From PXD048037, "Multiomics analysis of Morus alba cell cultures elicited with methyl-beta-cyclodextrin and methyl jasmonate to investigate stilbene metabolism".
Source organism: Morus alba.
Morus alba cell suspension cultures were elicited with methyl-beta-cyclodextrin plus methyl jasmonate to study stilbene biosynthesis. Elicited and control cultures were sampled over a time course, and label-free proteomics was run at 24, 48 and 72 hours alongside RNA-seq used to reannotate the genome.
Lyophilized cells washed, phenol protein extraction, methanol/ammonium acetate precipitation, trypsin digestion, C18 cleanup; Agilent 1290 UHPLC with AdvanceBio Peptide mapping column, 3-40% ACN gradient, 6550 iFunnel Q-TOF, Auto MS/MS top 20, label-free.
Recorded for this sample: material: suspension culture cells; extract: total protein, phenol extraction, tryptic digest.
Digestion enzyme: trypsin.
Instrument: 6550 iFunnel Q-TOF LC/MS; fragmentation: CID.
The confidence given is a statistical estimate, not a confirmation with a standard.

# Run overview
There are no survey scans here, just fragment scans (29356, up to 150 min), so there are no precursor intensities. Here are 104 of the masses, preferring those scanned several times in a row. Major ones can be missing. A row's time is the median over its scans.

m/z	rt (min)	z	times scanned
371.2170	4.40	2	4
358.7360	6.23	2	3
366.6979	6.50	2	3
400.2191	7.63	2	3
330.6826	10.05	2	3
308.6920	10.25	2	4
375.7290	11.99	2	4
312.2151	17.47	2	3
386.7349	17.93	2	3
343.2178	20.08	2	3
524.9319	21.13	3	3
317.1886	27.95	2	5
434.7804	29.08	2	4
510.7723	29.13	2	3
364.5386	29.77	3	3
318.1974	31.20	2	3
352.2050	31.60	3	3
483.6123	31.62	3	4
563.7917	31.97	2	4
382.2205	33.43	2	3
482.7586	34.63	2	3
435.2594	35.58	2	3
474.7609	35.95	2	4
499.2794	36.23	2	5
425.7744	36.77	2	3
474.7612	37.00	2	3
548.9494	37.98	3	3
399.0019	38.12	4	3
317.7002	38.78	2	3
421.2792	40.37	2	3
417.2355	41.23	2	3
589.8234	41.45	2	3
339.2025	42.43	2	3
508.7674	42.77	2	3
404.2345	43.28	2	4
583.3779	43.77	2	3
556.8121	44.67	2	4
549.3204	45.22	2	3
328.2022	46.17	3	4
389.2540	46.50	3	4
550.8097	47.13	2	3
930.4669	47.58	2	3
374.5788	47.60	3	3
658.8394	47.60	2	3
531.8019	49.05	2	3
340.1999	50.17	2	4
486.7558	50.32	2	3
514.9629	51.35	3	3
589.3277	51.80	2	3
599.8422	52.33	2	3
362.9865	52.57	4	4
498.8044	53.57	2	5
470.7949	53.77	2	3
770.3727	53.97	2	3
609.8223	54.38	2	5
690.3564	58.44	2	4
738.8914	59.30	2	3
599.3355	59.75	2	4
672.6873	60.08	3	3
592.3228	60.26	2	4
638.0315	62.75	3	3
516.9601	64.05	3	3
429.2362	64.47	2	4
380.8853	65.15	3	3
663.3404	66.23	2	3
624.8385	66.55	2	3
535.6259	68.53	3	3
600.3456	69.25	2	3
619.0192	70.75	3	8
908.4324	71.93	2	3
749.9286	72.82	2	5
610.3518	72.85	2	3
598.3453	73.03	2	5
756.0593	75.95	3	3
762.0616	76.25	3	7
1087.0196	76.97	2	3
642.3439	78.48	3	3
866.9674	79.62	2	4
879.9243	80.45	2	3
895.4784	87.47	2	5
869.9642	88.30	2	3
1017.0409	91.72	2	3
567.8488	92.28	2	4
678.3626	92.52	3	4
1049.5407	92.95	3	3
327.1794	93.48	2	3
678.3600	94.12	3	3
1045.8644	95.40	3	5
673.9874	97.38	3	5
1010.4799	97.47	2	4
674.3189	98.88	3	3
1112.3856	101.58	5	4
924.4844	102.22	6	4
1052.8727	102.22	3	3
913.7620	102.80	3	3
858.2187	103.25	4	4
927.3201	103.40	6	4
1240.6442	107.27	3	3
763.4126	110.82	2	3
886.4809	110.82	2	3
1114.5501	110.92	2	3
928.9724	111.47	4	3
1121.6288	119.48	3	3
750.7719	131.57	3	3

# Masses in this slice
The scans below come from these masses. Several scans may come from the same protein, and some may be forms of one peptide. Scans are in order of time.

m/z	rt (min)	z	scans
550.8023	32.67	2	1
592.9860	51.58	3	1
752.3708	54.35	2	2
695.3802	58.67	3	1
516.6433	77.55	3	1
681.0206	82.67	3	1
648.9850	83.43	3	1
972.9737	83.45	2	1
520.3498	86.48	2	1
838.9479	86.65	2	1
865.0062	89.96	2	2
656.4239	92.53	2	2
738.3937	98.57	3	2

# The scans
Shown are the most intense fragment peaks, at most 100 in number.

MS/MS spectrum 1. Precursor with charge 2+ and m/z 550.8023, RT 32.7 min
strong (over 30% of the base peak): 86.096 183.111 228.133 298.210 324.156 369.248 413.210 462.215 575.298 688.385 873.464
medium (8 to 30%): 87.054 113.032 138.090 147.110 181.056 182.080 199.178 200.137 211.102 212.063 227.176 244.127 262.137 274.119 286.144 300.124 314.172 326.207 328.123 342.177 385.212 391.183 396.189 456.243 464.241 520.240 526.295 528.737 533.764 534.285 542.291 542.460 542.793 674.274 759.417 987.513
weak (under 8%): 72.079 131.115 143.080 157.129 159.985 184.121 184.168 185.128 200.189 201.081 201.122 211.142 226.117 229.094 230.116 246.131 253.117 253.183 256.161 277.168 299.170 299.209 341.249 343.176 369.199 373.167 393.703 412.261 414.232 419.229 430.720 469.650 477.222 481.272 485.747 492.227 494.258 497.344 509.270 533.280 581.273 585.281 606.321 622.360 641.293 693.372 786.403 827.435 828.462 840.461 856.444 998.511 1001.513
Top hit: LNNAILAEDK
Chance of being right: 0.99
From: Adenosine kinase (L484_013051, W9SI26, Morus notabilis)
Matched peaks:
immonium L/I: 86.096
immonium N: 87.054
y1+: 147.110
int. AI: 185.128
int. IL-CO: 199.178
a2+: 200.137
int. IL: 227.176
b2+: 228.133
y2-H2O+: 244.127
y2+: 262.137
int. AIL: 298.210
int. NAI: 299.170
b3+: 342.177
int. AILA: 369.248
y3-H2O+: 373.167
y3+: 391.183
b4-NH3+: 396.189
b4+: 413.210
y4+: 462.215
y9-NH3++: 485.747
y9++: 494.258
b5-NH3+: 509.270
b5+: 526.295
parent-NH3++: 542.291
parent-NH3++ M+1: 542.793
y5+: 575.298
b6-NH3+: 622.360
y6+: 688.385
y7+: 759.417
y8-NH3+: 856.444
y8+: 873.464
y9+: 987.513

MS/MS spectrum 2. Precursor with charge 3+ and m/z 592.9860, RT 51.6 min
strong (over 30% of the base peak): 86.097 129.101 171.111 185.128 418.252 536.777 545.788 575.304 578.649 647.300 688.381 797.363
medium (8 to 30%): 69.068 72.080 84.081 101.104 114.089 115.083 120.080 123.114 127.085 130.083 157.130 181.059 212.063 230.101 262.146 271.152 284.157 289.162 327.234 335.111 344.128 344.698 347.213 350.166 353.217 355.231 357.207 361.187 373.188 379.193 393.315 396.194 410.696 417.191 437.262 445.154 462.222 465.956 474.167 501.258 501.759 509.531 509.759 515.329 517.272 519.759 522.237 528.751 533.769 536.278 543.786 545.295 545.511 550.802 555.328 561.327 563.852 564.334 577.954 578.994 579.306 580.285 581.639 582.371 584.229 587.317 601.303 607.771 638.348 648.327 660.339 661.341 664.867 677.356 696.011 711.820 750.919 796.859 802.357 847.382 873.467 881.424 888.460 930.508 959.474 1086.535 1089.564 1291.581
Top hit: KYDVK[Carbamyl]LNNAILAEDK
Chance of being right: 0.25
Lower-ranked matches: K[Carbamyl]YDVKLNNAILAEDK (prob. 0.05)
From: Adenosine kinase (L484_013051, W9SI26, Morus notabilis), if the peptide is right
Matched peaks, assuming the first:
immonium V: 72.080
immonium K-NH3: 84.081
immonium L/I: 86.097
y1-H2O+: 129.101
y6++: 344.698
a3+: 379.193
y4+: 462.222
b8-NH3++: 501.258
b9-H2O++: 536.278
b9-NH3++: 536.777
b9++: 545.295
y10++: 550.802
y5+: 575.304
parent-NH3+++: 587.317
b5-NH3+: 660.339
b5+: 677.356
y6+: 688.381
y8+: 873.467
b9+: 1089.564

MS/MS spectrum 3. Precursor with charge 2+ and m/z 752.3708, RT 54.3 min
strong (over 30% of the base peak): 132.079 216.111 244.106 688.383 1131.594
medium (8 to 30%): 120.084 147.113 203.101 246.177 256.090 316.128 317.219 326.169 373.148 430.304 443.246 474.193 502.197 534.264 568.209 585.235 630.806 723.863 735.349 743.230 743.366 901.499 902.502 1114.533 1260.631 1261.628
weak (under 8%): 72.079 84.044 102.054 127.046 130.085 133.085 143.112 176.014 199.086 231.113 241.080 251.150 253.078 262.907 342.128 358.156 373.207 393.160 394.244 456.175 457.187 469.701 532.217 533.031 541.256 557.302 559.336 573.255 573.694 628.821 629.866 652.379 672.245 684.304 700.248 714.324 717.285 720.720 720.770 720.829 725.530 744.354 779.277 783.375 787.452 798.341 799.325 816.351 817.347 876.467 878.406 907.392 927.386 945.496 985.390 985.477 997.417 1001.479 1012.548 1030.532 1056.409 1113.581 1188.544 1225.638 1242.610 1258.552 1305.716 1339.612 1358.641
Top hit: GWETENVEEIAVK
Chance of being right: 0.99
From: Adenosine kinase (L484_013051, W9SI26, Morus notabilis)
Matched peaks:
immonium V: 72.079
immonium E-H2O: 84.044
immonium E: 102.054
y1-NH3+: 130.085
y1+: 147.113
a2+: 216.111
b2+: 244.106
y2+: 246.177
int. WE: 316.128
y3+: 317.219
b3+: 373.148
y4+: 430.304
b4+: 474.193
y10-H2O++: 557.302
y5+: 559.336
b5-H2O+: 585.235
y6+: 688.383
b6-NH3+: 700.248
b6+: 717.285
y12++: 723.863
parent-H2O++: 743.366
y7+: 787.452
b7-H2O+: 798.341
b7-NH3+: 799.325
b7+: 816.351
y8+: 901.499
b8-H2O+: 927.386
y9-H2O+: 1012.548
y9+: 1030.532
b9-H2O+: 1056.409
y10-H2O+: 1113.581
y10+: 1131.594
y11-H2O+: 1242.610
b11+: 1258.552
y11+: 1260.631
b12-H2O+: 1339.612

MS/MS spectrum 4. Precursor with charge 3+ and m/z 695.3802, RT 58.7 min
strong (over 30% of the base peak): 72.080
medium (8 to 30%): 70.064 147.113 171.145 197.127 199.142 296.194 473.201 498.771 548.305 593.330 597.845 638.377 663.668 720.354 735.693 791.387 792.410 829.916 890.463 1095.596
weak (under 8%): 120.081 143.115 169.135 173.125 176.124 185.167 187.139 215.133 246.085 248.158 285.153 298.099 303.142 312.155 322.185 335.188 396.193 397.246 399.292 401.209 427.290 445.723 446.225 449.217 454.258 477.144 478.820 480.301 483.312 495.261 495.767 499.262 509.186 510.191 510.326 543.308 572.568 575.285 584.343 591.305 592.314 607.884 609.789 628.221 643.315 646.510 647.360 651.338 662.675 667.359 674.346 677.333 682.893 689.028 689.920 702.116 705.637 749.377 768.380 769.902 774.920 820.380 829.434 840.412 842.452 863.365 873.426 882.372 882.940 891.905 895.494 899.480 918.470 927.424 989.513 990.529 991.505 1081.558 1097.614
Top hit: ITVITQGADPVVVAEDGK[Carbamyl]TK
Chance of being right: 0.40
From: Adenosine kinase (L484_013051, W9SI26, Morus notabilis), if the peptide is right
Matched peaks:
immonium P: 70.064
immonium V: 72.080
y1+: 147.113
b2-H2O+: 197.127
int. VV: 199.142
y2+: 248.158
b3-H2O+: 296.194
int. DPV: 312.155
y7++: 396.193
b4+: 427.290
int. EDGK[Carbamyl]: 473.201
y9++: 495.261
b5-H2O+: 510.326
y5+: 591.305
y11++: 593.330
b6-H2O+: 638.377
y6+: 720.354
y15-H2O++: 769.902
y7+: 791.387
y16++: 829.434
y8-NH3+: 873.426
y8+: 890.463
b9+: 899.480
y9+: 989.513
b11+: 1095.596

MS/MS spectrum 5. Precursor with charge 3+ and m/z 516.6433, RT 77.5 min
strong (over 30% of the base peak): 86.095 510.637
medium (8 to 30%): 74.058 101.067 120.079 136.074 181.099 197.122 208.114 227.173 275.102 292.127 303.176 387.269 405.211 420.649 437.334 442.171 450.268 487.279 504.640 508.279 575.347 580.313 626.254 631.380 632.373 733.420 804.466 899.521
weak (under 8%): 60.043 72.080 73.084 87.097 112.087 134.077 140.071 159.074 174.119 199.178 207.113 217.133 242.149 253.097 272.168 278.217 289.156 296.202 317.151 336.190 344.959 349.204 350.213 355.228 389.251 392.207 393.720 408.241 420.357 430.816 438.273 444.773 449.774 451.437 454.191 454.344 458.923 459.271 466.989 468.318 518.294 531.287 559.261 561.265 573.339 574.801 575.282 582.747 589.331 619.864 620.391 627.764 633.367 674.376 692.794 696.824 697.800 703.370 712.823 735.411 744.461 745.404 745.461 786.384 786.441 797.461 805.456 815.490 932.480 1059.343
Top hit: YQILIIATGSTVIR
Chance of being right: 0.99
From: monodehydroascorbate reductase (NADH) (L484_013778, W9QI51, Morus notabilis)
Matched peaks:
immonium S: 60.043
immonium V: 72.080
immonium L/I: 86.095
immonium L/I M+1: 87.097
immonium R-NH3: 112.087
immonium Y: 136.074
int. TG: 159.074
int. IL-CO: 199.178
int. IL: 227.173
int. QI: 242.149
b2-NH3+: 275.102
b2+: 292.127
y3+: 387.269
y8-H2O++: 393.720
b3+: 405.211
y9-H2O++: 450.268
y9++: 459.271
int. QILI: 468.318
parent-H2O+++: 510.637
b4+: 518.294
y5+: 575.347
y12-NH3++: 620.391
b5+: 631.380
y6+: 632.373
y7+: 733.420
b6+: 744.461
y8-H2O+: 786.441
b7+: 815.490
b8-NH3+: 899.521

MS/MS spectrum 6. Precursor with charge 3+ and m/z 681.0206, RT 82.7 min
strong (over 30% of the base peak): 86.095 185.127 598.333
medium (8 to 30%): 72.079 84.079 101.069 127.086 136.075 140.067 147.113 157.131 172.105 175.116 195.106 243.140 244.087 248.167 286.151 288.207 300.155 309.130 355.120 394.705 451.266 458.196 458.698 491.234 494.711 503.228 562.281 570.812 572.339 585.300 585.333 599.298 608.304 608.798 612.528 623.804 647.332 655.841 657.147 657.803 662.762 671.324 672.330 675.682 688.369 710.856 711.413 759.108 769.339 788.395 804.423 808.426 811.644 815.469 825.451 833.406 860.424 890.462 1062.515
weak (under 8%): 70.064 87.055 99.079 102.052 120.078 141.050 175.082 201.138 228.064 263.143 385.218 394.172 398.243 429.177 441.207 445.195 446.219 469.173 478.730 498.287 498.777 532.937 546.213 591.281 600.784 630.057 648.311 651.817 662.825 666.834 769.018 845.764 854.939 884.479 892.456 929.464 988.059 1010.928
Top hit: LADFGVQGADAK[Carbamyl]NIFYLR
Chance of being right: 0.90
From: monodehydroascorbate reductase (NADH) (L484_013778, W9QI51, Morus notabilis)
Matched peaks:
immonium V: 72.079
immonium L/I: 86.095
immonium N: 87.055
immonium Q: 101.069
immonium F: 120.078
immonium Y: 136.075
a2+: 157.131
y1+: 175.116
b2+: 185.127
y2+: 288.207
b3+: 300.155
y3+: 451.266
y7++: 498.777
b6-H2O+: 585.300
y4+: 598.333
b12++: 608.798
y11-NH3++: 647.332
y11++: 655.841
y12-H2O++: 710.856
y5+: 711.413
b8+: 788.395
y6-NH3+: 808.426
y6+: 825.451

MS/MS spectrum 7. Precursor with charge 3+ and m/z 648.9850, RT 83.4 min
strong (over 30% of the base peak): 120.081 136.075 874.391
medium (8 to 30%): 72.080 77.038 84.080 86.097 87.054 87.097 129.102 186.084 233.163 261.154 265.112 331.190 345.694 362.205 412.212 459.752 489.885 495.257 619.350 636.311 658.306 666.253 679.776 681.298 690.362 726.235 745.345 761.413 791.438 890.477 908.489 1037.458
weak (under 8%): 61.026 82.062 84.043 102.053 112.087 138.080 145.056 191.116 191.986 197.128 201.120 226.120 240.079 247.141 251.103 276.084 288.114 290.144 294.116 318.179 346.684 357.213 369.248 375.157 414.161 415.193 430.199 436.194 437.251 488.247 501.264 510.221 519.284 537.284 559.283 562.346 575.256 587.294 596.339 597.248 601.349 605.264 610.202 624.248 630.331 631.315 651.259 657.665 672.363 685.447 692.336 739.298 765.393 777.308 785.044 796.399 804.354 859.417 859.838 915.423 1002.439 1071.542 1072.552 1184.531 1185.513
Top hit: LFTSGIAAFYESYYANK
Chance of being right: 0.99
From: monodehydroascorbate reductase (NADH) (L484_013778, W9QI51, Morus notabilis)
Matched peaks:
immonium E-H2O: 84.043
immonium K-NH3: 84.080
immonium L/I: 86.097
immonium N: 87.054
immonium E: 102.053
immonium F: 120.081
y1-H2O+: 129.102
immonium Y: 136.075
a2+: 233.163
int. SY: 251.103
y2+: 261.154
b3+: 362.205
int. SYY: 414.161
b5-H2O+: 488.247
y4+: 495.257
y8-H2O++: 510.221
b6+: 619.350
b7-H2O+: 672.363
y6+: 745.345
b8+: 761.413
y7+: 874.391
b9-H2O+: 890.477
b9+: 908.489
y8+: 1037.458
b10+: 1071.542
b10+ M+1: 1072.552
y9+: 1184.531

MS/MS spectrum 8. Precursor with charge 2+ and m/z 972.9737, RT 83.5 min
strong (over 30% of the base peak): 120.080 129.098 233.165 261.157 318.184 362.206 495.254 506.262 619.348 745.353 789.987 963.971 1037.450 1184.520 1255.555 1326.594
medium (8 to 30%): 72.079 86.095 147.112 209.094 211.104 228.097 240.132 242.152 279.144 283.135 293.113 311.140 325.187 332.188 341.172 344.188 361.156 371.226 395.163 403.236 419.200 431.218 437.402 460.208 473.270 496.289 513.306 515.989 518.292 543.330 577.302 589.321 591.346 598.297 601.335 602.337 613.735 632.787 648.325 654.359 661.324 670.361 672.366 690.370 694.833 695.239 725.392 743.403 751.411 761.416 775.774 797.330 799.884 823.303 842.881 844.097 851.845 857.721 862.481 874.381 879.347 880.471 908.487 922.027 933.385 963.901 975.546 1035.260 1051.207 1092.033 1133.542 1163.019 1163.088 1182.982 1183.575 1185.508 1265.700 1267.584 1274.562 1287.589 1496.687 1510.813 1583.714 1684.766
The same neutral mass as scan 7, in a different charge state and at about the same time. The peaks in common include that scan's b6+, b8+, b9+, y4+, y6+, y7+, y8+ and y9+.
Top hit: LFTSGIAAFYESYYANK
Chance of being right: 0.99
From: monodehydroascorbate reductase (NADH) (L484_013778, W9QI51, Morus notabilis)
Matched peaks:
immonium L/I: 86.095
immonium F: 120.080
y1+: 147.112
a2+: 233.165
b2+: 261.157
int. YE: 293.113
int. FY: 311.140
y3+: 332.188
b3-H2O+: 344.188
b3+: 362.206
b4-H2O+: 431.218
y4+: 495.254
b5+: 506.262
a6+: 591.346
b6-H2O+: 601.335
b6+: 619.348
b7-H2O+: 672.366
b7+: 690.370
b8-H2O+: 743.403
y6+: 745.353
b8+: 761.416
y15++: 842.881
y7+: 874.381
b9+: 908.487
parent-H2O++: 963.971
y8+: 1037.450
y9+: 1184.520
y10+: 1255.555
y11+: 1326.594
y13+: 1496.687
y14+: 1583.714
b15+: 1684.766

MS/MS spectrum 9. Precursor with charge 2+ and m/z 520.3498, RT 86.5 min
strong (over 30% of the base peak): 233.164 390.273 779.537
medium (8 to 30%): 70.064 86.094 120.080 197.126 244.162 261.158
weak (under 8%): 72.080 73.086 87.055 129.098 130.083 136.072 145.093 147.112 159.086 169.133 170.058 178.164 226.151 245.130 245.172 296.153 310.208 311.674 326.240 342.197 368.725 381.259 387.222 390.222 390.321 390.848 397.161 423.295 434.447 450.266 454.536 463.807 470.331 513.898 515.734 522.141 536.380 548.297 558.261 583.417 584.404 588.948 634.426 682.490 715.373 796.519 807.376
Top hit: LFPVILLPK
Chance of being right: 0.99
From: Adenosine kinase (L484_013051, W9SI26, Morus notabilis)
Matched peaks:
immonium P: 70.064
immonium V: 72.080
immonium L/I: 86.094
immonium F: 120.080
y1+: 147.112
int. PV-CO: 169.133
int. PV: 197.126
a2+: 233.164
y2+: 244.162
b2+: 261.158
int. VIL: 326.240
y7++: 390.273
int. PVIL: 423.295
y8++: 463.807
y4+: 470.331
int. PVILL: 536.380
y5+: 583.417
y6+: 682.490
y7+: 779.537
b7+: 796.519

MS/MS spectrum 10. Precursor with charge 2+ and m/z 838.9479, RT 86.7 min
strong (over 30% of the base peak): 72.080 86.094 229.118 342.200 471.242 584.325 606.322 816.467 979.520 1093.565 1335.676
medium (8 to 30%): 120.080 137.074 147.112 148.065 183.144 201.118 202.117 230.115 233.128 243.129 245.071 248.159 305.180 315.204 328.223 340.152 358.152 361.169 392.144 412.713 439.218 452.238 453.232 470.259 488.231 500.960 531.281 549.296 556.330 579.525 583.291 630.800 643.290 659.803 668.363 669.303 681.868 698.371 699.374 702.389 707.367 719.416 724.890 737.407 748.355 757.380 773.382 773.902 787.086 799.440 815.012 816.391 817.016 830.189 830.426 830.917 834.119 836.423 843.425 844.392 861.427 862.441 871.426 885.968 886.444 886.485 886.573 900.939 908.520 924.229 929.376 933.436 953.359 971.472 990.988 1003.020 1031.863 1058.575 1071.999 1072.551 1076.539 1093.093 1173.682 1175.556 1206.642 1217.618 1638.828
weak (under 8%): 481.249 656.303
Top hit: DLLEINYPIGPFGTK
Chance of being right: 0.99
From: Cytochrome c oxidase subunit 5b-2 (L484_005136, W9QF69, Morus notabilis)
Matched peaks:
immonium L/I: 86.094
immonium F: 120.080
y1+: 147.112
b2+: 229.118
y2+: 248.159
y3+: 305.180
b3+: 342.200
b4-H2O+: 453.232
int. LEIN: 470.259
b4+: 471.242
y5+: 549.296
a5+: 556.330
b5+: 584.325
y6+: 606.322
b6+: 698.371
y7-NH3+: 702.389
y7+: 719.416
y13++: 724.890
y8-NH3+: 799.440
y8+: 816.467
parent-NH3++: 830.426
b7-H2O+: 843.425
b7+: 861.427
y9+: 979.520
y10-NH3+: 1076.539
y10+: 1093.565
y11+: 1206.642
y12+: 1335.676

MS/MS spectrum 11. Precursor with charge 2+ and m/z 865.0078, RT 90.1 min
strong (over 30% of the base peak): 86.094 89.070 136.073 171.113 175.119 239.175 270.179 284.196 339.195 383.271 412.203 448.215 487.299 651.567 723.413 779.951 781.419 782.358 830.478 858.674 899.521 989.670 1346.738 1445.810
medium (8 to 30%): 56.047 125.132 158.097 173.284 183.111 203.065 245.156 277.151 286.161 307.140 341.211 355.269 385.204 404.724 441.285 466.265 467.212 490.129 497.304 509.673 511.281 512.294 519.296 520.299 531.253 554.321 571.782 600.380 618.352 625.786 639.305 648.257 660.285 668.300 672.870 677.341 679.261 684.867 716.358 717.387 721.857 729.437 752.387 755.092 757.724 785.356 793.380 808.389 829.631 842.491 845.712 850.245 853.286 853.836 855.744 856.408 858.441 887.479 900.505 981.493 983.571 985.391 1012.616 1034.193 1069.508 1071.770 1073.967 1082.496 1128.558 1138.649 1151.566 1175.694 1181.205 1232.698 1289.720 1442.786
Top hit: AVIVGGGYIGLELGAALR
Chance of being right: 0.99
From: monodehydroascorbate reductase (NADH) (L484_013778, W9QI51, Morus notabilis)
Matched peaks:
immonium L/I: 86.094
b2+: 171.113
y1+: 175.119
int. IVG: 270.179
b3+: 284.196
a4+: 355.269
b4+: 383.271
y5+: 487.299
b6+: 497.304
b7+: 554.321
y6+: 600.380
b8+: 717.387
y15++: 723.413
y7+: 729.437
y16++: 779.951
b9+: 830.478
y9+: 899.521
y10+: 1012.616
y11+: 1175.694
y12+: 1232.698
y13+: 1289.720
y14+: 1346.738
y15+: 1445.810

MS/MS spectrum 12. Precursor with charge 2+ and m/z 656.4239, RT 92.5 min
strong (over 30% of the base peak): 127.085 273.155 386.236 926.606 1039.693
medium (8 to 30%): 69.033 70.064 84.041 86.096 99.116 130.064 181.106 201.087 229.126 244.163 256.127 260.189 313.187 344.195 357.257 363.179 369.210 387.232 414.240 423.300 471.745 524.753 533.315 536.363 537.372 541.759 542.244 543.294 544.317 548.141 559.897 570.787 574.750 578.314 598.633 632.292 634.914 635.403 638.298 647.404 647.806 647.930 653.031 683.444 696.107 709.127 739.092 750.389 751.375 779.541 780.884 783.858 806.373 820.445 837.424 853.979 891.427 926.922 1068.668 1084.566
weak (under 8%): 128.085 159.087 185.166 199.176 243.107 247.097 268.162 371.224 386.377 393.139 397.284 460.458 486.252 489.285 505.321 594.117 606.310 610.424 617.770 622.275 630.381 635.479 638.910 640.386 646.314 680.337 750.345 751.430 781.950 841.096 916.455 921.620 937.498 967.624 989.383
Top hit: unidentified

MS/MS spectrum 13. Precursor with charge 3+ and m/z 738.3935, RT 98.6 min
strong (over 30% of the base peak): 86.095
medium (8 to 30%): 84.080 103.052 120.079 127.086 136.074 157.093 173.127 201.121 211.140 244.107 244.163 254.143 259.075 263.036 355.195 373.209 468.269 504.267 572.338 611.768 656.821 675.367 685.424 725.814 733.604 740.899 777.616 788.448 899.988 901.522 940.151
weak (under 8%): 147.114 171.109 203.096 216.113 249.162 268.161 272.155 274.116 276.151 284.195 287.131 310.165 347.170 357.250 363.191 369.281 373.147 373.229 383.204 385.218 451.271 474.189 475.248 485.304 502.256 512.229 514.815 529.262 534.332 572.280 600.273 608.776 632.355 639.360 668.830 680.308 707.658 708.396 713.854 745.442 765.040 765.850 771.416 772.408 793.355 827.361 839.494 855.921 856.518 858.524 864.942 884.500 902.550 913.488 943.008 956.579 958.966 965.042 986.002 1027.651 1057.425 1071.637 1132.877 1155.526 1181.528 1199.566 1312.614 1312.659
Against scan 3, this peptide measures about 709.43 Da heavier. Recurring here: scan 3's b2+, b3+, b4+ and y1+.
Top hit: GWETENVEEIAVK[Carbamyl]ISQLPK
Chance of being right: 0.90
From: Adenosine kinase (L484_013051, W9SI26, Morus notabilis)
Matched peaks:
immonium K-NH3: 84.080
immonium L/I: 86.095
y1+: 147.114
a2+: 216.113
b2+: 244.107
y2+: 244.163
int. IAV: 284.195
y3+: 357.250
b3+: 373.147
b4+: 474.189
y4+: 485.304
y5+: 572.338
y6+: 685.424
y7-NH3+: 839.494
b15-H2O++: 855.921
y7+: 856.518
b15++: 864.942
b9-NH3+: 1057.425

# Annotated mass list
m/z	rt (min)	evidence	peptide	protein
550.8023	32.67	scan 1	LNNAILAEDK	Adenosine kinase (W9SI26)
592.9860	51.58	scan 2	KYDVK[Carbamyl]LNNAILAEDK (only a guess)	Adenosine kinase (W9SI26), if the peptide is right
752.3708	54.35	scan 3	GWETENVEEIAVK	Adenosine kinase (W9SI26)
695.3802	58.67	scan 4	ITVITQGADPVVVAEDGK[Carbamyl]TK (only a guess)	Adenosine kinase (W9SI26), if the peptide is right
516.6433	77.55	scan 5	YQILIIATGSTVIR	monodehydroascorbate reductase (NADH) (W9QI51)
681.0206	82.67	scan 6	LADFGVQGADAK[Carbamyl]NIFYLR	monodehydroascorbate reductase (NADH) (W9QI51)
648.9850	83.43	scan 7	LFTSGIAAFYESYYANK	monodehydroascorbate reductase (NADH) (W9QI51)
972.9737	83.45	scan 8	LFTSGIAAFYESYYANK	monodehydroascorbate reductase (NADH) (W9QI51)
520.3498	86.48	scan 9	LFPVILLPK	Adenosine kinase (W9SI26)
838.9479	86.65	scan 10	DLLEINYPIGPFGTK	Cytochrome c oxidase subunit 5b-2 (W9QF69)
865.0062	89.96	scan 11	AVIVGGGYIGLELGAALR	monodehydroascorbate reductase (NADH) (W9QI51)
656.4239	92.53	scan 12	unknown	-
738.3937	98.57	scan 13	GWETENVEEIAVK[Carbamyl]ISQLPK	Adenosine kinase (W9SI26)

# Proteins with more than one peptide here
- Scans 1, 3, 9 and 13: 4 peptides of Adenosine kinase (L484_013051, W9SI26, Morus notabilis). These scans cover residues 33-42, 231-249 and 277-285 of its 341 residues. Scans 2 and 4 may belong here too.
- Scans 5, 6, 7, 8 and 11: 4 peptides of monodehydroascorbate reductase (NADH) (L484_013778, W9QI51, Morus notabilis). These scans cover residues 115-146, 166-183 and 202-218 of its 462 residues.